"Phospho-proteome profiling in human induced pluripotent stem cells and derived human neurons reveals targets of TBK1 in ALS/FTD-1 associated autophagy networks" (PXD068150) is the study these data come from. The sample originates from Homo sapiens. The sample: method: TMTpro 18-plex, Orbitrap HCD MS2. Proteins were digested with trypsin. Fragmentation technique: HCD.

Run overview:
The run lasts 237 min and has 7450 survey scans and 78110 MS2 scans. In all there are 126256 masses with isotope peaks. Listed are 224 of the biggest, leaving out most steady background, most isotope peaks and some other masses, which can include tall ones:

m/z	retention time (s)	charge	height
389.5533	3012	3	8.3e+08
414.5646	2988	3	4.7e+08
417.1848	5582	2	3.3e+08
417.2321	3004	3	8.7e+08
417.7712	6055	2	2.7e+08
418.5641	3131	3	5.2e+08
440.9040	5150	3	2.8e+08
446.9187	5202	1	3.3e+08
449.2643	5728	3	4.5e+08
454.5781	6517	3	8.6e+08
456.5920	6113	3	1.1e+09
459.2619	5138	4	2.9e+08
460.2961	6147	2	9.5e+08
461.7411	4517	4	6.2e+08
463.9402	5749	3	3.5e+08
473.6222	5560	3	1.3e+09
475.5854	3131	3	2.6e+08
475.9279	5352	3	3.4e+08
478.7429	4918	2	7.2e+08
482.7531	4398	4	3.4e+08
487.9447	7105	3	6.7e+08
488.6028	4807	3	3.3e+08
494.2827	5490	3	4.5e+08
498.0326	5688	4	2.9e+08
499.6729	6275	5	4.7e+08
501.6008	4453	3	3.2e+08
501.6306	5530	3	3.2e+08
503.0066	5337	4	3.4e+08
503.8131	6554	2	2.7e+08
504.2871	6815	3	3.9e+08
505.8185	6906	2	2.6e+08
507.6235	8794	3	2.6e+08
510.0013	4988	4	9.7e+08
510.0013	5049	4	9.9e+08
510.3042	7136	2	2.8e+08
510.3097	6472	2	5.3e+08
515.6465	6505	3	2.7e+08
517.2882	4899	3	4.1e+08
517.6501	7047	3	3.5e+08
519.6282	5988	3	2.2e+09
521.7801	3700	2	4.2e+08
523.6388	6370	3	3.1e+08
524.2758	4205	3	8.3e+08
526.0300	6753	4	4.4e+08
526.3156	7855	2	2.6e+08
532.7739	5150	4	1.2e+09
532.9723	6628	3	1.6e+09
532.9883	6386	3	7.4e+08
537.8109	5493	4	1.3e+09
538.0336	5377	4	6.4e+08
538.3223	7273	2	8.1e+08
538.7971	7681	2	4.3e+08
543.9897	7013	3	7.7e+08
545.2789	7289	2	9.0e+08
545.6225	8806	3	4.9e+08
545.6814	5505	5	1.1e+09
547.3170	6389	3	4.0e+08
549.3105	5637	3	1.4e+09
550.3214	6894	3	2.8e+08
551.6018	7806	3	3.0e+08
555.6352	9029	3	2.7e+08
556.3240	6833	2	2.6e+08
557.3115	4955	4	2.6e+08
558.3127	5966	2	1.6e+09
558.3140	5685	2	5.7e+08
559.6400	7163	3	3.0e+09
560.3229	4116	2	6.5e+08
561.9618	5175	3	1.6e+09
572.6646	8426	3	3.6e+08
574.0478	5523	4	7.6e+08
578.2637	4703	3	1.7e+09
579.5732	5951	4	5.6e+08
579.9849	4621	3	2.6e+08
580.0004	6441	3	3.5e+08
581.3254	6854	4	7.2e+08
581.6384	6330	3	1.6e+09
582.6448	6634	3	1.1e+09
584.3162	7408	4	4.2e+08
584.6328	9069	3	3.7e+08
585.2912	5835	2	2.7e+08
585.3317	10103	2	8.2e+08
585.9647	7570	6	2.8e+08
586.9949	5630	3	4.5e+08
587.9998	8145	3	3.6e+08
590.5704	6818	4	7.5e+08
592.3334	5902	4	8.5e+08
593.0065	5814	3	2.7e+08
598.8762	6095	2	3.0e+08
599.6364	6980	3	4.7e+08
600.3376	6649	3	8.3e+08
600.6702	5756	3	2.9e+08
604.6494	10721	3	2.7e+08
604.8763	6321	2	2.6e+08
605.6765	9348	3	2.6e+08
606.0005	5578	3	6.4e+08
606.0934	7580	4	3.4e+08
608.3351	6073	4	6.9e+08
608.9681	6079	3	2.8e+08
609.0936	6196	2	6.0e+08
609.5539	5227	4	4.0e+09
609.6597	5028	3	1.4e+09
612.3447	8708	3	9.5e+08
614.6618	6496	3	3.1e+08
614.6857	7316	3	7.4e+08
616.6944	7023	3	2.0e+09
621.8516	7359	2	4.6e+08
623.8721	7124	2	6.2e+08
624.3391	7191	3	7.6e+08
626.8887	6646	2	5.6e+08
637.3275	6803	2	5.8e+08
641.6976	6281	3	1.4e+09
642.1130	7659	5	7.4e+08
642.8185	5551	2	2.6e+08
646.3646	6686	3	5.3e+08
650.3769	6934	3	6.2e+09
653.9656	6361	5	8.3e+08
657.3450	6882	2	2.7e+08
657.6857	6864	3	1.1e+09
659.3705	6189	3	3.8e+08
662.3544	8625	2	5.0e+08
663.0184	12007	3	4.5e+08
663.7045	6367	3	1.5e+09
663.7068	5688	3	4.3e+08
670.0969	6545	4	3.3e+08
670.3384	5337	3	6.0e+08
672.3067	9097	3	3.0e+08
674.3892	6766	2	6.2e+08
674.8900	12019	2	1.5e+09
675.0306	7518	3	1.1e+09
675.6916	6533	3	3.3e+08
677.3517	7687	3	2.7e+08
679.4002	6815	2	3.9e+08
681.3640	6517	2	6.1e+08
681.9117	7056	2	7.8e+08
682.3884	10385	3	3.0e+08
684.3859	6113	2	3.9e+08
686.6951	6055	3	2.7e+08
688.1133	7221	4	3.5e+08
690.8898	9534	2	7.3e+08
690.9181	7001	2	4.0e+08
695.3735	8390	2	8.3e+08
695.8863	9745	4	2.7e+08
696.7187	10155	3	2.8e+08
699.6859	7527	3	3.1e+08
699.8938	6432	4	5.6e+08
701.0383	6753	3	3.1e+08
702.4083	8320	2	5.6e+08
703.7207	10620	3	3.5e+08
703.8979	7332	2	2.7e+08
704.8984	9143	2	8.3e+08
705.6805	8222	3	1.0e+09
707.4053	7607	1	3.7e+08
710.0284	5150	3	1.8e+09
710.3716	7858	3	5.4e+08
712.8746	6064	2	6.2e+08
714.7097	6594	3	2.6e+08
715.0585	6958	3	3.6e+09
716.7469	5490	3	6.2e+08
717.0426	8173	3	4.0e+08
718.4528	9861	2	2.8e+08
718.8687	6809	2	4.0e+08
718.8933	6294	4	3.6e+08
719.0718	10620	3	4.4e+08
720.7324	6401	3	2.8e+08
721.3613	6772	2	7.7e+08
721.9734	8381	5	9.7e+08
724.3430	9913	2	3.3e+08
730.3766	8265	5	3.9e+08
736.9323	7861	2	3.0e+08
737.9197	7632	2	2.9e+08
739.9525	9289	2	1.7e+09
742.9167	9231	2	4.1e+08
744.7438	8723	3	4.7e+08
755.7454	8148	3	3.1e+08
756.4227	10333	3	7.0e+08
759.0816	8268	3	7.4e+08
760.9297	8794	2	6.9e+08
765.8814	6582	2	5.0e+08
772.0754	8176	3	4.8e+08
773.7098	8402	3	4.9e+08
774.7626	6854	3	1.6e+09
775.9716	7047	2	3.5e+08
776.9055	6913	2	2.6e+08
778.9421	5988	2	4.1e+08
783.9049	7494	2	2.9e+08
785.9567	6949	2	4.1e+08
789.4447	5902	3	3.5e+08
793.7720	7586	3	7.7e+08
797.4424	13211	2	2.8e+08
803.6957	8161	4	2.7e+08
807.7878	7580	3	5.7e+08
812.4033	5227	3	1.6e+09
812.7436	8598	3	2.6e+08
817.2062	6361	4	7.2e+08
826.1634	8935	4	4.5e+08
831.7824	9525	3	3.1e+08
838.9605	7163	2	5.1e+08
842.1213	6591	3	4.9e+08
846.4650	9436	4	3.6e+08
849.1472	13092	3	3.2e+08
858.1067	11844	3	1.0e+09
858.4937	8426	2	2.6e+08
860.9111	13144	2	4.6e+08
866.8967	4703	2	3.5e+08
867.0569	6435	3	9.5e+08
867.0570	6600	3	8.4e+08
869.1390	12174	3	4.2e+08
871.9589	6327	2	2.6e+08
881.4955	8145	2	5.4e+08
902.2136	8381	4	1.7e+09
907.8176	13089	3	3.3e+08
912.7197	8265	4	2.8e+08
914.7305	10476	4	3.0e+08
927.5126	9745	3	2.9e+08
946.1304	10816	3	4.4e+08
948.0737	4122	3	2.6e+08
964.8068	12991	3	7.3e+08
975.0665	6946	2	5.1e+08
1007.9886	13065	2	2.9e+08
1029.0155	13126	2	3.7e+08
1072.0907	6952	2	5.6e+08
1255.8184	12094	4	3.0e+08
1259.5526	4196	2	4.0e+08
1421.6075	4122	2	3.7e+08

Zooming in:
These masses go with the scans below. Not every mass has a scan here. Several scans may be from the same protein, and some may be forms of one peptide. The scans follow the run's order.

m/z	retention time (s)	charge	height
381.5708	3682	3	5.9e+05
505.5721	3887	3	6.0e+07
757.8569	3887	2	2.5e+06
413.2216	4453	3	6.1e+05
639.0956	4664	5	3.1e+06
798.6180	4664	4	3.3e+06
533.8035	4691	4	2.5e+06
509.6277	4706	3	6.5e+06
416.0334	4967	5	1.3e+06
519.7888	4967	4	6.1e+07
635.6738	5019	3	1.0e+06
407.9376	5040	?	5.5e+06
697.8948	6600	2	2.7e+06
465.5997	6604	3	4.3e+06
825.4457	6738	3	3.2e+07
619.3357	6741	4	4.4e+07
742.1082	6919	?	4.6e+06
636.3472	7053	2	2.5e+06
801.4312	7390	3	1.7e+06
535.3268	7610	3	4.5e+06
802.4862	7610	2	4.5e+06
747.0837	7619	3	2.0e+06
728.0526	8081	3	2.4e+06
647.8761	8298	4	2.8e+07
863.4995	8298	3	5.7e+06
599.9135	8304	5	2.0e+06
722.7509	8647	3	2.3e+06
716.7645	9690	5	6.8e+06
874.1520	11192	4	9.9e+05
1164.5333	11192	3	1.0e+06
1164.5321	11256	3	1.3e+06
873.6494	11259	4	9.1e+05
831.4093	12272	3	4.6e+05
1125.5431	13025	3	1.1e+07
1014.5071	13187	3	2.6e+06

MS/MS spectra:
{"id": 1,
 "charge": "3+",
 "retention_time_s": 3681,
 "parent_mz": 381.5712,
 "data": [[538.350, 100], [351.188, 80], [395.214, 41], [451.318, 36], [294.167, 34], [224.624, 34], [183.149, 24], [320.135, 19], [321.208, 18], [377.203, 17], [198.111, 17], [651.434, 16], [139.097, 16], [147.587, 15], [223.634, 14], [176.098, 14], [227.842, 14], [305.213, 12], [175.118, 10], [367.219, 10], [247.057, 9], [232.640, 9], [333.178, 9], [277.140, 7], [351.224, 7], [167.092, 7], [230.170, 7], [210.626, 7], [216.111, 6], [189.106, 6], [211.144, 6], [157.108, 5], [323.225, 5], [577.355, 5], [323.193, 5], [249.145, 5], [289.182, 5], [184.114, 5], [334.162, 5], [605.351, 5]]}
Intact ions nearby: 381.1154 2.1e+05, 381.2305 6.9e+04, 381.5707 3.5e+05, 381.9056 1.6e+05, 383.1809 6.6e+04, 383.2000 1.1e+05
Annotation: 451.32 (y1) | 538.35 (y2) | 651.43 (y3) | 294.17 (b2) | 147.59 (b2²⁺) | 395.21 (b3) | 198.11 (b3²⁺) | 605.35 (b5) | 277.14 (b2-NH3) | 377.20 (b3-H2O) | 189.11 (b3-H2O²⁺) | 367.22 (a3) | 577.36 (a5) | 183.15 (internal PL-CO) | 211.14 (internal PL) | 305.21 (tag ion)
Best candidate: RHTPLSK[+304.2071]
Estimated probability: 95%
From: Small ubiquitin-related modifier 3 (SUMO3, P55854) (or a close relative)

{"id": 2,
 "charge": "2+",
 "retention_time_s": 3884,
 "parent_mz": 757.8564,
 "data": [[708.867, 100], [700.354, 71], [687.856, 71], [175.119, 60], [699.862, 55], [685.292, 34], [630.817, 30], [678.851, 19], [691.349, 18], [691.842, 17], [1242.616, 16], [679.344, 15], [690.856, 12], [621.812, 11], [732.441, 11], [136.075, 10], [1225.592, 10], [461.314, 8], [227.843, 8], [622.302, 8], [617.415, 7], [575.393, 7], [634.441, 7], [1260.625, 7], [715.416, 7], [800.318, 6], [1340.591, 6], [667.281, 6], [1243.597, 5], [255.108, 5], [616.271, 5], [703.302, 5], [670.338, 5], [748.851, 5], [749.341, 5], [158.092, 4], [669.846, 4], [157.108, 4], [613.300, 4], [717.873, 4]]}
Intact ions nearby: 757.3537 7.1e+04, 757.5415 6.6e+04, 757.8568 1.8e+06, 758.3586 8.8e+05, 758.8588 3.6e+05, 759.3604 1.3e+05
Annotation: 175.12 (y1) | 616.27 (y4) | 461.31 (b1) | 617.42 (b2) | 732.44 (b3) | 1340.59 (b7) | 157.11 (y1-H2O) | 158.09 (y1-NH3) | 685.29 (y5-H3PO4) | 800.32 (y6-H3PO4) | 715.42 (b3-NH3) | 1242.62 (b7-H3PO4) | 621.81 (b7-H3PO4²⁺) | 708.87 (parent-H3PO4²⁺) | 748.85 (parent-H2O²⁺) | 749.34 (parent-NH3²⁺) | 136.08 (immonium Y)
Best candidate: [+304.2071]-RRDS[+79.9663]YYDR
Estimated probability: 99%
From: Transformer-2 protein homolog alpha (TRA2A, Q13595)

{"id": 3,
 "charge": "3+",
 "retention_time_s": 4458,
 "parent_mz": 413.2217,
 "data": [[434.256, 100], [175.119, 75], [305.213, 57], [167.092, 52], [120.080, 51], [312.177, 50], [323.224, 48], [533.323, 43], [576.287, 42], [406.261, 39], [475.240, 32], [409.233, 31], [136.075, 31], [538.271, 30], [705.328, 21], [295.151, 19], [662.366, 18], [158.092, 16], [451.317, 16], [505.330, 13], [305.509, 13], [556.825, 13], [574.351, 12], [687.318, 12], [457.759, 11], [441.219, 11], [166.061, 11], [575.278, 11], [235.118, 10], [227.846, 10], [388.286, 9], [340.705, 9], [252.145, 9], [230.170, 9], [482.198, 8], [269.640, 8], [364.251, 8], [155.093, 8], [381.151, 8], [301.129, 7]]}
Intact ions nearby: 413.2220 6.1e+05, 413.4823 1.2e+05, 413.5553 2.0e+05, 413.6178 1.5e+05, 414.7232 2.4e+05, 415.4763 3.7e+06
Annotation: 175.12 (y1) | 312.18 (y2) | 475.24 (y3) | 576.29 (y4) | 705.33 (y5) | 434.26 (b1) | 533.32 (b2) | 662.37 (b3) | 158.09 (y1-NH3) | 295.15 (y2-NH3) | 687.32 (y5-H2O) | 406.26 (a1) | 505.33 (a2) | 301.13 (internal YH) | 136.08 (immonium Y) | 305.21 (tag ion)
Best candidate: [+304.2071]-EVETYHR
Estimated probability: 99%
From: ATPase family AAA domain-containing protein 2 (ATAD2, Q6PL18)

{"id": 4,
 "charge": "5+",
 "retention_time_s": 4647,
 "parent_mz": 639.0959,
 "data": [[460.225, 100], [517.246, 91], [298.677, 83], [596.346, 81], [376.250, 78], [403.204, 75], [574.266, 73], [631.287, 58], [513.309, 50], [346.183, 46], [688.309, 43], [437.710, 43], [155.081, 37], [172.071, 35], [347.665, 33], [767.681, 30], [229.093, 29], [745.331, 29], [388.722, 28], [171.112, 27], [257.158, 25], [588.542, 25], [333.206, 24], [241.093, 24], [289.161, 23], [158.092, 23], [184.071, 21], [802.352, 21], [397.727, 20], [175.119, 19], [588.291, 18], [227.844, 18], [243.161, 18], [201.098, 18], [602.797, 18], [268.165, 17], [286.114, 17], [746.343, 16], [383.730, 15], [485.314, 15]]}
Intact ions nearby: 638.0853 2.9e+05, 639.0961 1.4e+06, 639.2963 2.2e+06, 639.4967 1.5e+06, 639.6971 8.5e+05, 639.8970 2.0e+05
Annotation: 175.12 (y1) | 289.16 (y3) | 346.18 (y4) | 403.20 (y5) | 460.23 (y6) | 517.25 (y7) | 574.27 (y8) | 631.29 (y9) | 688.31 (y10) | 745.33 (y11) | 802.35 (y12) | 376.25 (b1) | 513.31 (b2) | 257.16 (b2²⁺) | 347.67 (b3²⁺) | 158.09 (y1-NH3) | 596.35 (b3-H3PO4) | 298.68 (b3-H3PO4²⁺) | 397.73 (b5-H3PO4²⁺) | 437.71 (b5-H2O²⁺) | 485.31 (a2) | 155.08 (internal PG) | 171.11 (internal GI) | 172.07 (internal GGG) | 229.09 (internal GGGG) | 268.17 (internal PGI)
Best candidate: [+304.2071]-AHT[+79.9663]PTPGIYM[+15.9949]GRPTHSGGGGGGGGGGGGGGGGR
Estimated probability: 85%
Other possibilities: something else, 15%
From: Transformer-2 protein homolog alpha (TRA2A, Q13595)

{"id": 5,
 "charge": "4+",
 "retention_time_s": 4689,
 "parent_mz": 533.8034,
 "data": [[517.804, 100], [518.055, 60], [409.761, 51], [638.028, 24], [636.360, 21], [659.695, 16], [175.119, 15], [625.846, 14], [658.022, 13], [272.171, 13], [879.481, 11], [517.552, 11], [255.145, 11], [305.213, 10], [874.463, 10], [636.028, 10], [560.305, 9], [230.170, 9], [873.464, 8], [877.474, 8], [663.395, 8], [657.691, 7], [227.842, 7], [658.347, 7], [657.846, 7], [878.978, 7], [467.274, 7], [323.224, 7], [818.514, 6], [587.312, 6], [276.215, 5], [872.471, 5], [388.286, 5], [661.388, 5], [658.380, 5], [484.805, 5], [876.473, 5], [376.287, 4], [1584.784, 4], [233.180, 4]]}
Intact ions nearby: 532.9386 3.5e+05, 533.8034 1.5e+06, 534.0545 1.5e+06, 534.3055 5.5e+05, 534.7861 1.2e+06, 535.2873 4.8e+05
Annotation: 175.12 (y1) | 272.17 (y2) | 818.51 (y4) | 409.76 (y4²⁺) | 467.27 (y5²⁺) | 560.31 (y7²⁺) | 657.85 (b6²⁺) | 255.15 (y2-NH3) | 517.80 (parent-CH4SO⁴⁺) | 305.21 (tag ion) | 518.06 (parent-CH4SO⁴⁺ iso1) | 658.35 (b6²⁺ iso1)
Best candidate: [+304.2071]-M[+15.9949]K[+304.2071]EGEN[+0.9840]NK[+304.2071]PR
Estimated probability: 99%
From: Chromobox protein homolog 5 (CBX5, P45973)

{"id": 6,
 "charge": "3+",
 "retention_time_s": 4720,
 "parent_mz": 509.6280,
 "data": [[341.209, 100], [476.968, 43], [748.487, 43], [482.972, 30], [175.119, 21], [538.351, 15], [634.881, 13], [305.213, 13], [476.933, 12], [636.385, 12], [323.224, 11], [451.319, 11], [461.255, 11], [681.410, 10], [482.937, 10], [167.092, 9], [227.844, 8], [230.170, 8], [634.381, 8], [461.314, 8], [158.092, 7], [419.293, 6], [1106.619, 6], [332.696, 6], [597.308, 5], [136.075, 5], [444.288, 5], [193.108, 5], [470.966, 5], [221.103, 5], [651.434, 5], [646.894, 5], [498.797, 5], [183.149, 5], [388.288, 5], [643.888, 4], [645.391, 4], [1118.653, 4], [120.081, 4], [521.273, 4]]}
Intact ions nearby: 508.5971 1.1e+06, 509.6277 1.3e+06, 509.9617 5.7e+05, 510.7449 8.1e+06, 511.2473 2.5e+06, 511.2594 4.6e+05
Relative to scan 1, the neutral mass is about 384.17 Da heavier. Shared peaks include scan 1's y1, y2 and y3.
Annotation: 451.32 (y1) | 538.35 (y2) | 651.43 (y3) | 748.49 (y4) | 461.31 (b1) | 681.41 (b3-H3PO4) | 341.21 (b3-H3PO4²⁺) | 476.97 (parent-H3PO4³⁺) | 305.21 (tag ion)
Best candidate: [+304.2071]-RHT[+79.9663]PLSK[+304.2071]
Estimated probability: 99%
From: Small ubiquitin-related modifier 3 (SUMO3, P55854) (or a close relative)

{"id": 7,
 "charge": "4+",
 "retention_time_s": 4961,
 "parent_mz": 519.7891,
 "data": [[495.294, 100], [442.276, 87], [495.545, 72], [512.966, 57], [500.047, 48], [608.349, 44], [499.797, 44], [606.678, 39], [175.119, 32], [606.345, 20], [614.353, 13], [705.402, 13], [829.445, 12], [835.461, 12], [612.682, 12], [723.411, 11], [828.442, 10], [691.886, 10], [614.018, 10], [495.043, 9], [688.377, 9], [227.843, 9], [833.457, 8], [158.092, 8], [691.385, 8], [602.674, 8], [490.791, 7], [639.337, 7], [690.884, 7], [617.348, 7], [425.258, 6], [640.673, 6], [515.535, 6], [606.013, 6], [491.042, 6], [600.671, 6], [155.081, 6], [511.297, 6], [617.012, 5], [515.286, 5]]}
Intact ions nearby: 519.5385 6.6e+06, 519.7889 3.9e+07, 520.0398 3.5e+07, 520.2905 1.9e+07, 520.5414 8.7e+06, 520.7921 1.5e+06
Annotation: 175.12 (y1) | 442.28 (y4) | 425.26 (b6³⁺) | 158.09 (y1-NH3) | 511.30 (y5-H3PO4) | 608.35 (y6-H3PO4) | 705.40 (y7-H3PO4) | 495.29 (parent-H3PO4⁴⁺) | 515.29 (parent-H2O⁴⁺) | 515.54 (parent-NH3⁴⁺) | 495.55 (parent-H3PO4⁴⁺ iso1)
Best candidate: [+304.2071]-K[+304.2071]GGHERPPS[+79.9663]PGLR
Estimated probability: 90%
From: Pleckstrin homology-like domain family B member 1 (PHLDB1, Q86UU1)

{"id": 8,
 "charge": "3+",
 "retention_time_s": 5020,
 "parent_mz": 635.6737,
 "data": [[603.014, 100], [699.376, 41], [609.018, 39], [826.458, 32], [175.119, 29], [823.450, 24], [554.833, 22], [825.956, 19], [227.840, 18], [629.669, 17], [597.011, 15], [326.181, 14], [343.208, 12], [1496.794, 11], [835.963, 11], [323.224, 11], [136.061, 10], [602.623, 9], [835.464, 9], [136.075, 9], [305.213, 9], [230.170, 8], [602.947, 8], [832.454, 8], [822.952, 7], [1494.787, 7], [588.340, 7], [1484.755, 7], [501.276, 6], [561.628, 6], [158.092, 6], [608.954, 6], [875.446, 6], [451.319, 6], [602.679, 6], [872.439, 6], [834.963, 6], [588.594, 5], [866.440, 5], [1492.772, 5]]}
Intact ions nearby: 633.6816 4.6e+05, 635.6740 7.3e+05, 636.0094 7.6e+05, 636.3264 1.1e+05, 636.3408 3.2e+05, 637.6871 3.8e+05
Annotation: 175.12 (y1) | 343.21 (y3) | 501.28 (y5) | 699.38 (y7) | 158.09 (y1-NH3) | 326.18 (y3-NH3) | 554.83 (b5-H3PO4²⁺) | 603.01 (parent-H3PO4³⁺) | 629.67 (parent-H2O³⁺) | 305.21 (tag ion)
Best candidate: [+304.2071]-SQSK[+304.2071]S[+79.9663]PTGTPAR
Estimated probability: 70%
Other possibilities: [+304.2071]-S[+79.9663]QSK[+304.2071]SPTGTPAR, 10%; [+304.2071]-SQS[+79.9663]K[+304.2071]SPTGTPAR, 5%
The doubt is over which residue is modified.
From: Transformer-2 protein homolog alpha (TRA2A, Q13595)

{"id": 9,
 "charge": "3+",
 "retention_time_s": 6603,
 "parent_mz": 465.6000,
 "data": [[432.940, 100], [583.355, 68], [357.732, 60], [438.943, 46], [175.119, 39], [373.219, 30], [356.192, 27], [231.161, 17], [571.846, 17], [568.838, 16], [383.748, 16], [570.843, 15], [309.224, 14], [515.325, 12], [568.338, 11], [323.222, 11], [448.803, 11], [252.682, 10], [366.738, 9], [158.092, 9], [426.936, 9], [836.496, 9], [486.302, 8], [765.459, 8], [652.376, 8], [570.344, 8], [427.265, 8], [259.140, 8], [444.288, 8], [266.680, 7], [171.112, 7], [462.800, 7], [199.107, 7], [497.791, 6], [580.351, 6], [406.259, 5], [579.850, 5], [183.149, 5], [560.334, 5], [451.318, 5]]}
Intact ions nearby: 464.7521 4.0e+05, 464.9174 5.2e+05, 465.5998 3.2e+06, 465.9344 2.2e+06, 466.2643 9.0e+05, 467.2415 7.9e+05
Annotation: 175.12 (y1) | 373.22 (y3) | 486.30 (y4) | 583.36 (y5) | 231.16 (b1²⁺) | 266.68 (b2²⁺) | 323.22 (b3²⁺) | 158.09 (y1-NH3) | 259.14 (y2-NH3) | 356.19 (y3-NH3) | 652.38 (y6-H3PO4) | 765.46 (y7-H3PO4) | 836.50 (y8-H3PO4) | 515.33 (b2-NH3) | 357.73 (b4-H3PO4²⁺) | 406.26 (b5-H3PO4²⁺) | 462.80 (b6-H3PO4²⁺) | 432.94 (parent-H3PO4³⁺) | 171.11 (internal PT-CO) | 199.11 (internal PT)
Best candidate: [+304.2071]-RALS[+79.9663]PLPTR
Estimated probability: 99%
From: Pleckstrin homology-like domain family B member 1 (PHLDB1, Q86UU1)

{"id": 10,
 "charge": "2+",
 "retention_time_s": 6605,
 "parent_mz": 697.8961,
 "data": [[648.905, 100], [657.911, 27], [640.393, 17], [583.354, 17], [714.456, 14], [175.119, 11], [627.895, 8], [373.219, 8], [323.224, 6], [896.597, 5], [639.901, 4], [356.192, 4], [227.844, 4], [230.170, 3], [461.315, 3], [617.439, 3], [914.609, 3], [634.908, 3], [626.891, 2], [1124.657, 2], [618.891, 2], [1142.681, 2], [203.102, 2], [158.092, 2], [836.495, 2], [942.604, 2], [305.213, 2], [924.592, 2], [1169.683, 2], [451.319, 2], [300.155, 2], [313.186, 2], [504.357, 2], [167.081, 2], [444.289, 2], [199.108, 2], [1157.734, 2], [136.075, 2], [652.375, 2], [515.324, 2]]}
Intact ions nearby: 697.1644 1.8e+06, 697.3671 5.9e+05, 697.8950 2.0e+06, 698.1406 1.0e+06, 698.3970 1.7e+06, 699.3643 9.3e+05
The same neutral mass as scan 9, in a different charge state and at about the same time. Shared peaks include scan 9's y1, y3 and y5.
Annotation: 175.12 (y1) | 373.22 (y3) | 583.35 (y5) | 461.32 (b1) | 158.09 (y1-NH3) | 356.19 (y3-NH3) | 652.38 (y6-H3PO4) | 836.50 (y8-H3PO4) | 515.32 (b2-NH3) | 714.46 (b4-H3PO4) | 924.59 (b6-H3PO4) | 504.36 (a2) | 617.44 (a3) | 648.91 (parent-H3PO4²⁺) | 199.11 (internal PT) | 305.21 (tag ion)
Best candidate: [+304.2071]-RALS[+79.9663]PLPTR
Estimated probability: 99%
From: Pleckstrin homology-like domain family B member 1 (PHLDB1, Q86UU1)

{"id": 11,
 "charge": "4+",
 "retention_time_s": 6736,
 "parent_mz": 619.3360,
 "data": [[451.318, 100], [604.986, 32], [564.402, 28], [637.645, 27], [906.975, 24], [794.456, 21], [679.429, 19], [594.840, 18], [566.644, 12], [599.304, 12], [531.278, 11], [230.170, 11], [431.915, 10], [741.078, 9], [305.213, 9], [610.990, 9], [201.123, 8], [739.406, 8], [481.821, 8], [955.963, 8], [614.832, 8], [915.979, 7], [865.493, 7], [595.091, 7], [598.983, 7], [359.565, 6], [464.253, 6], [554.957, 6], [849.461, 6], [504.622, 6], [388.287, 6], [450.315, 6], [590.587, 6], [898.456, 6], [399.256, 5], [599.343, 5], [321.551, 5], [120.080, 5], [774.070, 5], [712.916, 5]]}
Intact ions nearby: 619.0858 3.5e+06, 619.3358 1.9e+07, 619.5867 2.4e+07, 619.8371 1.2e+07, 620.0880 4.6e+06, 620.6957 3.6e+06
Annotation: 451.32 (y1) | 564.40 (y2) | 679.43 (y3) | 794.46 (y4) | 865.49 (y5) | 898.46 (b10²⁺) | 599.30 (b10³⁺) | 955.96 (b11²⁺) | 637.65 (b11³⁺) | 481.82 (b3-H3PO4²⁺) | 712.92 (b7-H3PO4²⁺) | 849.46 (b10-H3PO4²⁺) | 906.98 (b11-H3PO4²⁺) | 594.84 (parent-H3PO4⁴⁺) | 614.83 (parent-H2O⁴⁺) | 120.08 (immonium F) | 305.21 (tag ion) | 595.09 (parent-H3PO4⁴⁺ iso1)
Best candidate: [+304.2071]-RK[+304.2071]S[+79.9663]NFSNSADDIK[+304.2071]
Estimated probability: 85%
Other possibilities: [+304.2071]-RK[+304.2071]SNFS[+79.9663]NSADDIK[+304.2071], 10%
The doubt is over which residue is modified.
From: Chromobox protein homolog 5 (CBX5, P45973)

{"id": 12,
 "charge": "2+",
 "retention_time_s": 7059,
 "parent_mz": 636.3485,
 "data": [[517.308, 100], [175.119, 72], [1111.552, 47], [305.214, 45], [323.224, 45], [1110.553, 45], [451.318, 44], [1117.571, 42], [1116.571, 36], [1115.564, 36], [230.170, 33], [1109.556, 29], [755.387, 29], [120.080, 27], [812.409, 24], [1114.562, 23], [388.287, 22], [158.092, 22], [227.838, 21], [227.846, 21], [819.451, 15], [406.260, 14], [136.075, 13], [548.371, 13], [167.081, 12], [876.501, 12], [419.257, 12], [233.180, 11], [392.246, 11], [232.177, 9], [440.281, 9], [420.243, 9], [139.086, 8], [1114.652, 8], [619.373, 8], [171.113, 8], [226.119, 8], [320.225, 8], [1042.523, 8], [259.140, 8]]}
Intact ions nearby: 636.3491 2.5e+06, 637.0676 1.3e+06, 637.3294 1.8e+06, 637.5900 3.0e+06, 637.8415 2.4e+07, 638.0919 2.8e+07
Annotation: 175.12 (y1) | 517.31 (y5) | 406.26 (b1) | 755.39 (b4) | 812.41 (b5) | 158.09 (y1-NH3) | 259.14 (y2-NH3) | 120.08 (immonium F) | 305.21 (tag ion)
Best candidate: [+304.2071]-TFSDGLATR
Estimated probability: 99%
From: Pleckstrin homology-like domain family B member 1 (PHLDB1, Q86UU1)

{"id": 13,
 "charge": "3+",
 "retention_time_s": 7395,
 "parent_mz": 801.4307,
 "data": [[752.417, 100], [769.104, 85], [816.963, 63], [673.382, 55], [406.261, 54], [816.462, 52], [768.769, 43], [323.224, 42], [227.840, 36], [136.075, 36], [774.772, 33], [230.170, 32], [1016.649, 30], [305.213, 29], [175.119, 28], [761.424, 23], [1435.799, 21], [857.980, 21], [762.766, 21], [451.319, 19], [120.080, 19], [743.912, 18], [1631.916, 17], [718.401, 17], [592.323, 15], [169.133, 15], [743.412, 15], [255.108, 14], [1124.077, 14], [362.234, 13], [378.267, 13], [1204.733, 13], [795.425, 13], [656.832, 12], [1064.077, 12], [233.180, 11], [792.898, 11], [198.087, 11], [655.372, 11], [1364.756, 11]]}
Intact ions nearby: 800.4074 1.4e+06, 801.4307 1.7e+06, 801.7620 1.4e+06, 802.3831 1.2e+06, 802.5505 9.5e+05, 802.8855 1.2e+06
Annotation: 175.12 (y1) | 1016.65 (y6) | 1204.73 (y8) | 1364.76 (y9) | 1435.80 (y10) | 718.40 (y10²⁺) | 1631.92 (y12) | 816.46 (y12²⁺) | 406.26 (b1) | 857.98 (y13-H3PO4²⁺) | 673.38 (b4-H3PO4) | 378.27 (a1) | 768.77 (parent-H3PO4³⁺) | 795.43 (parent-H2O³⁺) | 305.21 (tag ion) | 769.10 (parent-H3PO4³⁺ iso1) | 816.96 (y12²⁺ iso1)
Best candidate: [+304.2071]-TPST[+79.9663]PVAC[+57.0215]STPAQLK[+304.2071]R
Estimated probability: 95%
From: ATPase family AAA domain-containing protein 2 (ATAD2, Q6PL18)

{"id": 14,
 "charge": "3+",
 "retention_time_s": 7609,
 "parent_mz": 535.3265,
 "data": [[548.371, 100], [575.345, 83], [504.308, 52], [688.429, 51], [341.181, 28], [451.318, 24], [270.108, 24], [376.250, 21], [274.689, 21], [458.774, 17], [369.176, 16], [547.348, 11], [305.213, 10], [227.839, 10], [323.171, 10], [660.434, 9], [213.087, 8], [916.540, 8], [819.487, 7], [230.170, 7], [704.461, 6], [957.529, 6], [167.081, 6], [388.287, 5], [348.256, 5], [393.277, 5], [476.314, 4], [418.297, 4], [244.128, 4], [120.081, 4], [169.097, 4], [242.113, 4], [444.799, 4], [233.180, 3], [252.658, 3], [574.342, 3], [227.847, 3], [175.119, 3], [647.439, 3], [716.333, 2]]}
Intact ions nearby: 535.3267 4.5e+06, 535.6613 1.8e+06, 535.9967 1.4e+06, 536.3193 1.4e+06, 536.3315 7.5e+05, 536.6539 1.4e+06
Annotation: 451.32 (y1) | 548.37 (y2) | 274.69 (y2²⁺) | 647.44 (y3) | 704.46 (y4) | 819.49 (y5) | 916.54 (y6) | 458.77 (y6²⁺) | 376.25 (b1) | 504.31 (b2) | 575.35 (b3) | 688.43 (b4) | 957.53 (b7) | 348.26 (a1) | 476.31 (a2) | 547.35 (a3) | 660.43 (a4) | 213.09 (internal PN[+0.9840]) | 270.11 (internal PN[+0.9840]G) | 369.18 (internal PN[+0.9840]GV) | 305.21 (tag ion)
Best candidate: [+304.2071]-AQALPN[+0.9840]GVPK[+304.2071]
Estimated probability: 99%
From: (E3-independent) E2 ubiquitin-conjugating enzyme (UBE2O, Q9C0C9)

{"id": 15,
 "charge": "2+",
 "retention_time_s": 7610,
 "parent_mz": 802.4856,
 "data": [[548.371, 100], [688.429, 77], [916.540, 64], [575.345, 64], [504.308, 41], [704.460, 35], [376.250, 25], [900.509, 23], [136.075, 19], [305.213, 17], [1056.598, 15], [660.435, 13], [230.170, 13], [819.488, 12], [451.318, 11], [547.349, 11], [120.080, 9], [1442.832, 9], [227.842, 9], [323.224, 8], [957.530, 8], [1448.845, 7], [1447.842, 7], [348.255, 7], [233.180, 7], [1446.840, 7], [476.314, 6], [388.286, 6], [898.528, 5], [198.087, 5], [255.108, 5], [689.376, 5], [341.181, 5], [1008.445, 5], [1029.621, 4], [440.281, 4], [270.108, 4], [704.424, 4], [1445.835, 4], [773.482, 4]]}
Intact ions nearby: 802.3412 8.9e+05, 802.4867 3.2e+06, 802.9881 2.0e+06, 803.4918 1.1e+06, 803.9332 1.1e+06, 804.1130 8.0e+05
Same neutral mass as scan 14, at another charge and at about the same time. Shared peaks include that scan's b3, b4, b7, y1, y2, y4, y5 and y6.
Annotation: 451.32 (y1) | 548.37 (y2) | 704.46 (y4) | 819.49 (y5) | 916.54 (y6) | 1029.62 (y7) | 376.25 (b1) | 504.31 (b2) | 575.35 (b3) | 688.43 (b4) | 900.51 (b6) | 957.53 (b7) | 1056.60 (b8) | 348.26 (a1) | 476.31 (a2) | 547.35 (a3) | 660.44 (a4) | 270.11 (internal PN[+0.9840]G) | 305.21 (tag ion)
Best candidate: [+304.2071]-AQALPN[+0.9840]GVPK[+304.2071]
Estimated probability: 99%
From: (E3-independent) E2 ubiquitin-conjugating enzyme (UBE2O, Q9C0C9)

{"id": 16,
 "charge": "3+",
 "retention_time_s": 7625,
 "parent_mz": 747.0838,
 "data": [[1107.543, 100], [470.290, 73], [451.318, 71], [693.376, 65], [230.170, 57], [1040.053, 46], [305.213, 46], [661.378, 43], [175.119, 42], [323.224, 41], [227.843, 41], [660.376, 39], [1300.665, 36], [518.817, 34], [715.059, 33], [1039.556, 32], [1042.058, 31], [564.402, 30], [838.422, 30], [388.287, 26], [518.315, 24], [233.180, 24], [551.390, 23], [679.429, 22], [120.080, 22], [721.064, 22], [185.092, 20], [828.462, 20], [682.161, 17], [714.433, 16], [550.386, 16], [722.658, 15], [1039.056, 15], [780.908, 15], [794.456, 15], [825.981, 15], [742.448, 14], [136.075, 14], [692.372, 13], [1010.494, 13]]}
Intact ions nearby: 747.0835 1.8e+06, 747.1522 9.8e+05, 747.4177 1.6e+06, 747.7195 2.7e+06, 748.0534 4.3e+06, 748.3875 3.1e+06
Compared with scan 11, the neutral mass is about 235.09 Da lighter. Shared peaks include that scan's y1, y2, y3 and y4. Shifted by that mass, divided by the ion's charge: that scan's b10²⁺ to 780.91 (b9²⁺ here), b11²⁺ to 838.42 (b10²⁺ here).
Annotation: 451.32 (y1) | 564.40 (y2) | 679.43 (y3) | 794.46 (y4) | 1300.67 (y9) | 470.29 (b3²⁺) | 780.91 (b9²⁺) | 838.42 (b10²⁺) | 120.08 (immonium F) | 305.21 (tag ion)
Best candidate: [+304.2071]-K[+304.2071]SN[+0.9840]FSNSADDIK[+304.2071]
Estimated probability: 70%
Other possibilities: something else, 30%
From: Chromobox protein homolog 5 (CBX5, P45973), if the peptide is right

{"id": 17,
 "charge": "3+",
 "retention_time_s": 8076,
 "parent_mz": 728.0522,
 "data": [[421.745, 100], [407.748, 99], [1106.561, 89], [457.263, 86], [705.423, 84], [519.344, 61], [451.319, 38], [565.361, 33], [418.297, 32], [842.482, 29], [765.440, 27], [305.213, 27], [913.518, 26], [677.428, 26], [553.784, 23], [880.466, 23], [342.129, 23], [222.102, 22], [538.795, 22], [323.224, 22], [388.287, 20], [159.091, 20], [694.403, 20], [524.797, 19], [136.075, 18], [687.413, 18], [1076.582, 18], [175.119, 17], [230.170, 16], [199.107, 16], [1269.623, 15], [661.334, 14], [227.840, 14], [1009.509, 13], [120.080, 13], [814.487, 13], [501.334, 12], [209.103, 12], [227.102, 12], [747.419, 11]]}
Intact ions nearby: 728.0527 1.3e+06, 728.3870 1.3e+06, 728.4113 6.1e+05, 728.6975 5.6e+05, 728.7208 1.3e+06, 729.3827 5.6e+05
Annotation: 451.32 (y1) | 565.36 (y2) | 694.40 (y3) | 765.44 (y4) | 880.47 (y5) | 1009.51 (y6) | 1106.56 (y7) | 553.78 (y7²⁺) | 1269.62 (y8) | 418.30 (b1) | 519.34 (b2) | 705.42 (b3) | 842.48 (b4) | 421.75 (b4²⁺) | 913.52 (b5) | 457.26 (b5²⁺) | 1076.58 (b6) | 538.80 (b6²⁺) | 501.33 (b2-H2O) | 687.41 (b3-H2O) | 677.43 (a3) | 814.49 (a4) | 199.11 (internal PE-CO) | 209.10 (internal HA) | 227.10 (internal PE) | 342.13 (internal PED) | 136.08 (immonium Y) | 159.09 (immonium W) | 305.21 (tag ion)
Best candidate: [+304.2071]-LTWHAYPEDAENK[+304.2071]
Estimated probability: 99%
From: Chromobox protein homolog 5 (CBX5, P45973)

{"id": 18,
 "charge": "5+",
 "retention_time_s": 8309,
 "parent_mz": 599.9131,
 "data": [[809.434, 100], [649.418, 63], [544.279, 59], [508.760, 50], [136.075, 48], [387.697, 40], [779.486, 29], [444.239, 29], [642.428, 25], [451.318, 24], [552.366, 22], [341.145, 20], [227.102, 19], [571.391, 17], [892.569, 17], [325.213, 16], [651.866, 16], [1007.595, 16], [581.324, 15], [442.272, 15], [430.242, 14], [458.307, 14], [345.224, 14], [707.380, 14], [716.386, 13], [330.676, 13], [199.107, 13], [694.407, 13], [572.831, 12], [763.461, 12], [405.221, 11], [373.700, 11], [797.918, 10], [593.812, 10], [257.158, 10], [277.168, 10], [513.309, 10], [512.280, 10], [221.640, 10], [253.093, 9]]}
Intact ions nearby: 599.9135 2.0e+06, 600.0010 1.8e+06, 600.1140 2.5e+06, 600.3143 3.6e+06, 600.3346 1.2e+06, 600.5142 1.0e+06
Annotation: 345.22 (y3) | 458.31 (y4) | 571.39 (y5) | 642.43 (y6) | 779.49 (y7) | 892.57 (y8) | 1007.60 (y9) | 572.83 (y10²⁺) | 651.87 (y12²⁺) | 716.39 (y13²⁺) | 797.92 (y14²⁺) | 442.27 (b1) | 221.64 (b1²⁺) | 513.31 (b2) | 257.16 (b2²⁺) | 330.68 (b3²⁺) | 387.70 (b4²⁺) | 444.24 (b5²⁺) | 508.76 (b6²⁺) | 544.28 (b7²⁺) | 593.81 (b8²⁺) | 707.38 (y13-H2O²⁺) | 253.09 (internal HD) | 136.08 (immonium Y)
Best candidate: [+304.2071]-HAM[+15.9949]NLEAVNTYEGTHDIHALILGR
Estimated probability: 99%
From: Glutaryl-CoA dehydrogenase, mitochondrial (GCDH, Q92947)

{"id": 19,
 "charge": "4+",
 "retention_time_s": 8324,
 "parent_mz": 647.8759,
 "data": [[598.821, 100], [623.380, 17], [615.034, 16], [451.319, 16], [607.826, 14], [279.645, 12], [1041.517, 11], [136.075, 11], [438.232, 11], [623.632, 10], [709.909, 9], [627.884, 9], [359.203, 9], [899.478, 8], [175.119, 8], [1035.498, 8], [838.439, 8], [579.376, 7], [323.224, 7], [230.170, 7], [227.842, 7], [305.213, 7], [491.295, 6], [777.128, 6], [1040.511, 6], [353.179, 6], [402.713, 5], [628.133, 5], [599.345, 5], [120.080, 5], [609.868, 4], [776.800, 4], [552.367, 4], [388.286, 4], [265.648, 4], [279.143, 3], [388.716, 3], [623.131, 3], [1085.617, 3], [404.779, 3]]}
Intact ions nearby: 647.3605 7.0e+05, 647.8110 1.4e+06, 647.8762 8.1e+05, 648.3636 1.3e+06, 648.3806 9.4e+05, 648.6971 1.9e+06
Annotation: 451.32 (y1) | 579.38 (y2) | 404.78 (b2²⁺) | 609.87 (b6²⁺) | 709.91 (b8²⁺) | 899.48 (b11²⁺) | 136.08 (immonium Y) | 305.21 (tag ion)
Best candidate: [+304.2071]-AK[+304.2071]PPSEAEYTDVLQK[+304.2071]
Estimated probability: 90%
From: Epidermal growth factor receptor kinase substrate 8-like protein 1 (EPS8L1, Q8TE68)

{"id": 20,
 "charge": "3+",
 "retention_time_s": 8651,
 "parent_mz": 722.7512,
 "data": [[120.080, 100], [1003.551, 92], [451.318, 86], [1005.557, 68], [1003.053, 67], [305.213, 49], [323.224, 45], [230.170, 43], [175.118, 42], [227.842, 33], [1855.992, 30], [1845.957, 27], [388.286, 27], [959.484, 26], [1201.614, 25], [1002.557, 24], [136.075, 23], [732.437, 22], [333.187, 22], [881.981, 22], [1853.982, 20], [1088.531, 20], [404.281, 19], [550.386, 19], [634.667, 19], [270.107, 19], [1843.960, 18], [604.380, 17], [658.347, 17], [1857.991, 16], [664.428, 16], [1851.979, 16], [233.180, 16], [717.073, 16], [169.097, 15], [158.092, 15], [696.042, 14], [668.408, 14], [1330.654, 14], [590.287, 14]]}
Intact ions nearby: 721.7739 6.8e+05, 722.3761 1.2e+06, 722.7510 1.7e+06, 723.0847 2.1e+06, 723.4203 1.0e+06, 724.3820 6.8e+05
Annotation: 175.12 (y1) | 333.19 (y3) | 590.29 (y5) | 959.48 (y8) | 1088.53 (y9) | 1201.61 (y10) | 1330.65 (y11) | 881.98 (y12²⁺) | 404.28 (b1) | 604.38 (b5²⁺) | 668.41 (b6²⁺) | 732.44 (b7²⁺) | 158.09 (y1-NH3) | 717.07 (parent-NH3³⁺) | 305.21 (tag ion)
Best candidate: [+304.2071]-VK[+304.2071]ELEQQLQESAR
Estimated probability: 99%
From: Pleckstrin homology-like domain family B member 1 (PHLDB1, Q86UU1)

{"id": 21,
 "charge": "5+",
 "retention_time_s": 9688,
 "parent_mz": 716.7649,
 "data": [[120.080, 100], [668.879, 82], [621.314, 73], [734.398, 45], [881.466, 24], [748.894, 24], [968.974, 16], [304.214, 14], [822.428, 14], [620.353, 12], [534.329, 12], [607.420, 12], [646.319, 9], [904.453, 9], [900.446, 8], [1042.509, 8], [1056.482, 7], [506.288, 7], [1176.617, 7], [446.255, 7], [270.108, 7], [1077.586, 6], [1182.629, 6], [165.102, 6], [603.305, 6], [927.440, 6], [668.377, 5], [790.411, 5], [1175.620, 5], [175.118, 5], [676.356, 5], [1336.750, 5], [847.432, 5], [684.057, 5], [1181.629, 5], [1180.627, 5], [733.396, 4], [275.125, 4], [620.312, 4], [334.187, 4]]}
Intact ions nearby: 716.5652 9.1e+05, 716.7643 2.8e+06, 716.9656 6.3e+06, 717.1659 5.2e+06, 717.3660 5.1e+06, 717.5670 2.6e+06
Annotation: 175.12 (y1) | 607.42 (y2) | 304.21 (y2²⁺) | 534.33 (y6²⁺) | 620.35 (y8²⁺) | 1336.75 (y9) | 668.88 (y9²⁺) | 446.26 (y9³⁺) | 748.89 (y10²⁺) | 822.43 (y11²⁺) | 900.45 (y20³⁺) | 506.29 (b2) | 621.31 (b3) | 734.40 (b4) | 881.47 (b5) | 1077.59 (b7) | 676.36 (b9²⁺) | 790.41 (b11²⁺) | 847.43 (b12²⁺) | 904.45 (b13²⁺) | 603.31 (b13³⁺) | 968.97 (b14²⁺) | 646.32 (b14³⁺) | 1042.51 (b15²⁺) | 270.11 (internal PGD) | 275.13 (internal HH) | 334.19 (internal PVH) | 120.08 (immonium F)
Best candidate: [+304.2071]-SNDLFPVHHLDNNEFC[+57.0215]PGDFVVDK[+304.2071]R
Estimated probability: 99%
From: (E3-independent) E2 ubiquitin-conjugating enzyme (UBE2O, Q9C0C9)

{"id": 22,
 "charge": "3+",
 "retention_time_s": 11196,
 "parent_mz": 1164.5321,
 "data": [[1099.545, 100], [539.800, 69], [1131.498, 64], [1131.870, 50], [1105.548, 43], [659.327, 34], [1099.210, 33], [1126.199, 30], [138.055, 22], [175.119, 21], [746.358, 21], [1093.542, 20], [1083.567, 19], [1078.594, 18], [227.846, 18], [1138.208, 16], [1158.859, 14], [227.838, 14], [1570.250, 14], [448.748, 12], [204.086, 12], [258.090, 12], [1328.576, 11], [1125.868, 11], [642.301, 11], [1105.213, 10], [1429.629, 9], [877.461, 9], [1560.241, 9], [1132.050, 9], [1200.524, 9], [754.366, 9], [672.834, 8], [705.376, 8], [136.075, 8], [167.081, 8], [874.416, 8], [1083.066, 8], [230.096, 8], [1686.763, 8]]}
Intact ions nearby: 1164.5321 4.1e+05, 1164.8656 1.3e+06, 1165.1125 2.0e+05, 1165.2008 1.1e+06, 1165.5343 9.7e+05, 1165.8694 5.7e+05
Annotation: 175.12 (y1) | 659.33 (y5) | 746.36 (y6) | 874.42 (y7) | 1131.50 (y9) | 448.75 (b6²⁺) | 672.83 (b10²⁺) | 754.37 (b11²⁺) | 642.30 (y5-NH3) | 1200.52 (y10-H3PO4) | 1328.58 (y12-H3PO4) | 1429.63 (y13-H3PO4) | 1686.76 (y16-H3PO4) | 1078.59 (b8-H3PO4) | 539.80 (b8-H3PO4²⁺) | 705.38 (b11-H3PO4²⁺) | 877.46 (b15-H3PO4²⁺) | 1132.05 (b20-H3PO4²⁺) | 1131.87 (parent-H3PO4³⁺) | 1158.86 (parent-NH3³⁺) | 230.10 (internal PC[+57.0215]-CO) | 258.09 (internal PC[+57.0215]) | 136.08 (immonium Y)
Best candidate: [+304.2071]-GSFSGRLS[+79.9663]PAYSLGSLTGAS[+79.9663]PC[+57.0215]QSPC[+57.0215]VQR
Estimated probability: 95%
From: Pleckstrin homology-like domain family B member 1 (PHLDB1, Q86UU1)

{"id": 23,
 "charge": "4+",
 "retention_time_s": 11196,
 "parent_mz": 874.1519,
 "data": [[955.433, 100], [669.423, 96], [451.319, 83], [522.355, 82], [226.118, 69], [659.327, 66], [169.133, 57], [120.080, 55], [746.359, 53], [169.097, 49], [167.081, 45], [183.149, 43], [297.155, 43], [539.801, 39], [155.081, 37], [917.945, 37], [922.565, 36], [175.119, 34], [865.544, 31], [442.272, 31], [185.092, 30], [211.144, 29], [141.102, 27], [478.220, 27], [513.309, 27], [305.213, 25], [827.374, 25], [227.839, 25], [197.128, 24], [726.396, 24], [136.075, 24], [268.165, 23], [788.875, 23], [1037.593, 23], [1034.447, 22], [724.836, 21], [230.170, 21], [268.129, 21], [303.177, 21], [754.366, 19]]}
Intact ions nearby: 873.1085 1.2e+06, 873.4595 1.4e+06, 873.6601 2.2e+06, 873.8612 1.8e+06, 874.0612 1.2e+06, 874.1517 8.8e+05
Annotation: 175.12 (y1) | 303.18 (y2) | 659.33 (y5) | 746.36 (y6) | 1034.45 (y8) | 754.37 (b11²⁺) | 539.80 (b8-H3PO4²⁺) | 788.88 (b12-H3PO4²⁺) | 120.08 (immonium F) | 136.08 (immonium Y) | 305.21 (tag ion)
Best candidate: [+304.2071]-GSFSGRLS[+79.9663]PAYS[+79.9663]LGSLTGASPC[+57.0215]QSPC[+57.0215]VQR at M+2
Estimated probability: 35%
Other possibilities: [+304.2071]-GSFSGRLS[+79.9663]PAYSLGSLTGAS[+79.9663]PC[+57.0215]QSPC[+57.0215]VQR at M+2, 20%; [+304.2071]-GSFS[+79.9663]GRLSPAYS[+79.9663]LGSLTGASPC[+57.0215]QSPC[+57.0215]VQR at M+2, 5%; [+304.2071]-GS[+79.9663]FSGRLSPAYS[+79.9663]LGSLTGASPC[+57.0215]QSPC[+57.0215]VQR at M+2, 5%; something else, 35%
The doubt is over which residue is modified.
From: Pleckstrin homology-like domain family B member 1 (PHLDB1, Q86UU1), if the peptide is right

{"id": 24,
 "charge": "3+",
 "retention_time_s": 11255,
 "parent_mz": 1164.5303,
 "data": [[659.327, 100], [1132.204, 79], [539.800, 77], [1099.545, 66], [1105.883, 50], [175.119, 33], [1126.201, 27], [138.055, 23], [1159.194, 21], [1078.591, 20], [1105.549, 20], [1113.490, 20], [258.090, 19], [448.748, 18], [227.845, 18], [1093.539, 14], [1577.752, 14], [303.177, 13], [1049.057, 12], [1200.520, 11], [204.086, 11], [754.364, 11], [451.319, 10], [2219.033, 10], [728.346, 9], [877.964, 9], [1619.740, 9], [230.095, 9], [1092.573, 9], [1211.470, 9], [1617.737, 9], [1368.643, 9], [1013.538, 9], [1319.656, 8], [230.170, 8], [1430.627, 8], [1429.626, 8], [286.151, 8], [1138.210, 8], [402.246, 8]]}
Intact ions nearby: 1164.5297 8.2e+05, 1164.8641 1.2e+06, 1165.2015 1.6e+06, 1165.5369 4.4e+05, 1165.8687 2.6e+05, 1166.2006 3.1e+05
The same precursor as scan 22. A modification may sit on another residue here, which would move the fragments between the two sites. The peaks in common include that scan's b6²⁺, b11²⁺, y1 and y5.
Annotation: 175.12 (y1) | 303.18 (y2) | 402.25 (y3) | 659.33 (y5) | 1211.47 (y9) | 448.75 (b6²⁺) | 754.36 (b11²⁺) | 286.15 (y2-NH3) | 728.35 (y6-H3PO4) | 1113.49 (y9-H3PO4) | 1200.52 (y10-H3PO4) | 1429.63 (y13-H3PO4) | 1078.59 (b8-H3PO4) | 539.80 (b8-H3PO4²⁺) | 230.10 (internal PC[+57.0215]-CO) | 258.09 (internal PC[+57.0215]) | 1430.63 (y13-H3PO4 iso1)
Best candidate: [+304.2071]-GSFSGRLS[+79.9663]PAYSLGSLTGASPC[+57.0215]QS[+79.9663]PC[+57.0215]VQR
Estimated probability: 90%
From: Pleckstrin homology-like domain family B member 1 (PHLDB1, Q86UU1)

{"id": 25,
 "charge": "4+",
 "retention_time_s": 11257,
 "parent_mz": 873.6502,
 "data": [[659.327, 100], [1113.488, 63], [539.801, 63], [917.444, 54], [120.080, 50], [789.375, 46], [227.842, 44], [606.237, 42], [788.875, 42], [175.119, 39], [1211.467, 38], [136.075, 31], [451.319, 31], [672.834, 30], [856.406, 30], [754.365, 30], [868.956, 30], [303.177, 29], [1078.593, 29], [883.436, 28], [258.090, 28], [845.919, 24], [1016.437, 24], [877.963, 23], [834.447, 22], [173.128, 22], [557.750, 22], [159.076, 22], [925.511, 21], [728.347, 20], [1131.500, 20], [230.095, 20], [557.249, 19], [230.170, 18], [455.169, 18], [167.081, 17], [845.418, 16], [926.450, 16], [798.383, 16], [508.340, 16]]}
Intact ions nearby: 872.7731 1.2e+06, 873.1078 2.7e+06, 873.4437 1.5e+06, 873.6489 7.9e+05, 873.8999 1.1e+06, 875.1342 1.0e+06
Same neutral mass as scan 24, in a different charge state and at about the same time. The peaks in common include scan 24's b11²⁺, y1, y2, y5 and y9.
Annotation: 175.12 (y1) | 303.18 (y2) | 659.33 (y5) | 1211.47 (y9) | 606.24 (y9²⁺) | 672.83 (b10²⁺) | 754.37 (b11²⁺) | 926.45 (b15²⁺) | 728.35 (y6-H3PO4) | 856.41 (y7-H3PO4) | 1016.44 (y8-H3PO4) | 1113.49 (y9-H3PO4) | 557.25 (y9-H3PO4²⁺) | 1078.59 (b8-H3PO4) | 539.80 (b8-H3PO4²⁺) | 788.88 (b12-H2O²⁺) | 789.38 (b12-NH3²⁺) | 845.42 (b13-H2O²⁺) | 917.44 (b15-H2O²⁺) | 159.08 (internal TG) | 230.10 (internal PC[+57.0215]-CO) | 258.09 (internal PC[+57.0215]) | 120.08 (immonium F) | 136.08 (immonium Y) | 557.75 (y9-H3PO4²⁺ iso1) | 845.92 (b13-H2O²⁺ iso1)
Best candidate: [+304.2071]-GSFSGRLS[+79.9663]PAYSLGSLTGASPC[+57.0215]QS[+79.9663]PC[+57.0215]VQR
Estimated probability: 55%
Other possibilities: [+304.2071]-GS[+79.9663]FSGRLSPAYSLGSLTGASPC[+57.0215]QS[+79.9663]PC[+57.0215]VQR, 20%; [+304.2071]-GSFS[+79.9663]GRLSPAYSLGSLTGASPC[+57.0215]QS[+79.9663]PC[+57.0215]VQR, 15%
The doubt is over which residue is modified.
From: Pleckstrin homology-like domain family B member 1 (PHLDB1, Q86UU1)

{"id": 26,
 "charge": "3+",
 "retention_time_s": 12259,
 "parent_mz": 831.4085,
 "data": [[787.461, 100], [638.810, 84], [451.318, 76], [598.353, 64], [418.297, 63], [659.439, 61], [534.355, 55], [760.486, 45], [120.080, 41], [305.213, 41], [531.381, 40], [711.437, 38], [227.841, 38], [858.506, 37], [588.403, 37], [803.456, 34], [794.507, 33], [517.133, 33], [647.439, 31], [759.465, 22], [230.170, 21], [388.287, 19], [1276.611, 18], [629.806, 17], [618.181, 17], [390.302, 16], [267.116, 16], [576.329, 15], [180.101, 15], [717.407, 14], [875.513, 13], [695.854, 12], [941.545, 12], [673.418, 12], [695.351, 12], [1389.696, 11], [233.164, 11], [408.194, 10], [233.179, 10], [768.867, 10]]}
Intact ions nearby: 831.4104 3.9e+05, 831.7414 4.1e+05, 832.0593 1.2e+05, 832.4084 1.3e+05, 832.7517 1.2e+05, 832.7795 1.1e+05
Annotation: 451.32 (y1) | 598.35 (y2) | 711.44 (y3) | 858.51 (y4) | 418.30 (b1) | 531.38 (b2) | 588.40 (b3) | 659.44 (b4) | 760.49 (b5) | 875.51 (b6) | 534.36 (y2-CH4SO) | 647.44 (y3-CH4SO) | 794.51 (y4-CH4SO) | 941.55 (y5-CH4SO) | 1276.61 (b10-H3PO4) | 1389.70 (b11-H3PO4) | 390.30 (a1) | 408.19 (internal LM[+15.9949]F) | 120.08 (immonium F) | 305.21 (tag ion)
Best candidate: [+304.2071]-IIGATDS[+79.9663]C[+57.0215]GDLM[+15.9949]FLM[+15.9949]K[+304.2071]
Estimated probability: 99%
From: Chromobox protein homolog 5 (CBX5, P45973)

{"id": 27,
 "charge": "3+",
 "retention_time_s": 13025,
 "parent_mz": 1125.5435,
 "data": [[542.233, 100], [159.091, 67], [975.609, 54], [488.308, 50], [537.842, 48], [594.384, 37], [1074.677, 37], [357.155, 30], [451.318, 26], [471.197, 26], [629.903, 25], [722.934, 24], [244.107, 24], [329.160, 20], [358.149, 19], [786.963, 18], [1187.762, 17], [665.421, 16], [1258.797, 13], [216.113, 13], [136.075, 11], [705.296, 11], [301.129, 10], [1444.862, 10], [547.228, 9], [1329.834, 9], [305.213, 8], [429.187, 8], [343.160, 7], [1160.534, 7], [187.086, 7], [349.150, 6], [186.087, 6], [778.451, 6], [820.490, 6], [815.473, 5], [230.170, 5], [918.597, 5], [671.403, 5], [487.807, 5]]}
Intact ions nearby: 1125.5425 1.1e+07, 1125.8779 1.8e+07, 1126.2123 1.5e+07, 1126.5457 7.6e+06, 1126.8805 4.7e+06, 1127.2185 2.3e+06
Annotation: no assignments
Best candidate: none found

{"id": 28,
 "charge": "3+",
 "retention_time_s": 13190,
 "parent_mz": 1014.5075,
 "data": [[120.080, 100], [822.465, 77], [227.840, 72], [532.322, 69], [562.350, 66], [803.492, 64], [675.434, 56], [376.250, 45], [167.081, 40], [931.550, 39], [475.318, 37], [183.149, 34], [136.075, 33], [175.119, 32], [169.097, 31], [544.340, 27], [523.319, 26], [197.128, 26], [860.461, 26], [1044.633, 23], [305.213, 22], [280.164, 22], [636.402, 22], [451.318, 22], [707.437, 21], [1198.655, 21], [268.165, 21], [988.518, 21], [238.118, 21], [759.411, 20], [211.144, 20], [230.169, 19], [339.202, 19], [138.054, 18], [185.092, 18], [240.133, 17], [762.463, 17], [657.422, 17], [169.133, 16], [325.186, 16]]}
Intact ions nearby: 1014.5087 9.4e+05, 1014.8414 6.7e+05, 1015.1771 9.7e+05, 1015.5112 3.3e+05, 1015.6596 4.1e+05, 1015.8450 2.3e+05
Annotation: 175.12 (y1) | 532.32 (y4) | 376.25 (b1) | 475.32 (b2) | 562.35 (b3) | 675.43 (b4) | 803.49 (b5) | 931.55 (b6) | 1044.63 (b7) | 759.41 (y7-H3PO4) | 860.46 (y8-H3PO4) | 988.52 (y9-H3PO4) | 1198.66 (y11-H3PO4) | 544.34 (b3-H2O) | 657.42 (b4-H2O) | 183.15 (internal PI-CO) | 211.14 (internal PI) | 339.20 (internal PIQ) | 120.08 (immonium F) | 136.08 (immonium Y) | 305.21 (tag ion)
Best candidate: [+304.2071]-AVSLQQLTYGNVS[+79.9663]PIQTSAS[+79.9663]PLFR
Estimated probability: 60%
Other possibilities: [+304.2071]-AVSLQQLT[+79.9663]YGNVSPIQTSAS[+79.9663]PLFR, 15%; [+304.2071]-AVSLQQLTYGNVS[+79.9663]PIQTS[+79.9663]ASPLFR, 10%; [+304.2071]-AVSLQQLTY[+79.9663]GNVSPIQTSAS[+79.9663]PLFR, 10%
The doubt is over which residue is modified.
From: Poly(A) RNA polymerase GLD2 (TENT2, Q6PIY7)

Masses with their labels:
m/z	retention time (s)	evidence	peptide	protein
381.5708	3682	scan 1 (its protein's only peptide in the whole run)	RHTPLSK[+304.2071]	SUMO3 (or a close relative) (rests on one peptide)
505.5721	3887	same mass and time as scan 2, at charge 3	[+304.2071]-RRDS[+79.9663]YYDR	TRA2A
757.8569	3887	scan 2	[+304.2071]-RRDS[+79.9663]YYDR	TRA2A
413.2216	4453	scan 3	[+304.2071]-EVETYHR	ATAD2
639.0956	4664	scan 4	[+304.2071]-AHT[+79.9663]PTPGIYM[+15.9949]GRPTHSGGGGGGGGGGGGGGGGR	TRA2A
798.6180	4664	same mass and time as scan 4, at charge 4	[+304.2071]-AHT[+79.9663]PTPGIYM[+15.9949]GRPTHSGGGGGGGGGGGGGGGGR	TRA2A
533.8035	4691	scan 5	[+304.2071]-M[+15.9949]K[+304.2071]EGEN[+0.9840]NK[+304.2071]PR	CBX5
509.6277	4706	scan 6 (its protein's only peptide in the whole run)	[+304.2071]-RHT[+79.9663]PLSK[+304.2071]	SUMO3 (or a close relative) (rests on one peptide)
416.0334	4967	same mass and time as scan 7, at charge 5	[+304.2071]-K[+304.2071]GGHERPPS[+79.9663]PGLR	PHLDB1
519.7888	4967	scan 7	[+304.2071]-K[+304.2071]GGHERPPS[+79.9663]PGLR	PHLDB1
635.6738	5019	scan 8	[+304.2071]-SQSK[+304.2071]S[+79.9663]PTGTPAR (site uncertain)	TRA2A
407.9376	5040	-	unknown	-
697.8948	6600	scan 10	[+304.2071]-RALS[+79.9663]PLPTR	PHLDB1
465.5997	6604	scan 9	[+304.2071]-RALS[+79.9663]PLPTR	PHLDB1
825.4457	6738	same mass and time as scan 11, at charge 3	[+304.2071]-RK[+304.2071]S[+79.9663]NFSNSADDIK[+304.2071] (site uncertain)	CBX5
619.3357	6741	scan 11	[+304.2071]-RK[+304.2071]S[+79.9663]NFSNSADDIK[+304.2071] (site uncertain)	CBX5
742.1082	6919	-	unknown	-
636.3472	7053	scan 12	[+304.2071]-TFSDGLATR	PHLDB1
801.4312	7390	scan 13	[+304.2071]-TPST[+79.9663]PVAC[+57.0215]STPAQLK[+304.2071]R	ATAD2
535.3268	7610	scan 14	[+304.2071]-AQALPN[+0.9840]GVPK[+304.2071]	UBE2O
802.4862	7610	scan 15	[+304.2071]-AQALPN[+0.9840]GVPK[+304.2071]	UBE2O
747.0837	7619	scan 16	[+304.2071]-K[+304.2071]SN[+0.9840]FSNSADDIK[+304.2071] (uncertain)	CBX5, if the peptide is right
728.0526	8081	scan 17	[+304.2071]-LTWHAYPEDAENK[+304.2071]	CBX5
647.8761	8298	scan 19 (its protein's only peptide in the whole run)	[+304.2071]-AK[+304.2071]PPSEAEYTDVLQK[+304.2071]	EPS8L1 (rests on one peptide)
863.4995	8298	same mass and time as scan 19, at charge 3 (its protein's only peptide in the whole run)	[+304.2071]-AK[+304.2071]PPSEAEYTDVLQK[+304.2071]	EPS8L1 (rests on one peptide)
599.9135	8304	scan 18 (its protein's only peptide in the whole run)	[+304.2071]-HAM[+15.9949]NLEAVNTYEGTHDIHALILGR	GCDH (rests on one peptide)
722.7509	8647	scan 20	[+304.2071]-VK[+304.2071]ELEQQLQESAR	PHLDB1
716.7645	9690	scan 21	[+304.2071]-SNDLFPVHHLDNNEFC[+57.0215]PGDFVVDK[+304.2071]R	UBE2O
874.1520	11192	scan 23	[+304.2071]-GSFSGRLS[+79.9663]PAYS[+79.9663]LGSLTGASPC[+57.0215]QSPC[+57.0215]VQR at M+2 (only a guess)	PHLDB1, if the peptide is right
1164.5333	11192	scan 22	[+304.2071]-GSFSGRLS[+79.9663]PAYSLGSLTGAS[+79.9663]PC[+57.0215]QSPC[+57.0215]VQR	PHLDB1
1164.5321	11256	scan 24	[+304.2071]-GSFSGRLS[+79.9663]PAYSLGSLTGASPC[+57.0215]QS[+79.9663]PC[+57.0215]VQR	PHLDB1
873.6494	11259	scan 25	[+304.2071]-GSFSGRLS[+79.9663]PAYSLGSLTGASPC[+57.0215]QS[+79.9663]PC[+57.0215]VQR (site uncertain)	PHLDB1
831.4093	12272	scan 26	[+304.2071]-IIGATDS[+79.9663]C[+57.0215]GDLM[+15.9949]FLM[+15.9949]K[+304.2071]	CBX5
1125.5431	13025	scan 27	unknown	-
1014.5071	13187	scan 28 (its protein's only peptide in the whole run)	[+304.2071]-AVSLQQLTYGNVS[+79.9663]PIQTSAS[+79.9663]PLFR (site uncertain)	TENT2 (rests on one peptide)

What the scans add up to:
- Scans 2, 4 and 8: 3 peptides of Transformer-2 protein homolog alpha (TRA2A, Q13595). These scans cover residues 16-27 and 200-240 of its 282 residues.
- Scans 3 and 13: 2 peptides of ATPase family AAA domain-containing protein 2 (ATAD2, Q6PL18). These scans cover residues 64-70 and 1149-1164 of its 1390 residues.
- Scans 5, 11, 17 and 26: 4 peptides of Chromobox protein homolog 5 (CBX5, P45973). These scans cover residues 73-82, 90-102, 126-141 and 172-184 of its 191 residues. Scan 16 may belong here too.
- Scans 7, 9, 10, 12, 20, 22, 24 and 25: 5 peptides of Pleckstrin homology-like domain family B member 1 (PHLDB1, Q86UU1). These scans cover residues 316-328, 428-436, 467-475, 532-560 and 734-746 of its 1377 residues. Scan 23 may belong here too.
- Scans 14, 15 and 21: 2 peptides of (E3-independent) E2 ubiquitin-conjugating enzyme (UBE2O, Q9C0C9). These scans cover residues 570-594 and 1155-1164 of its 1292 residues.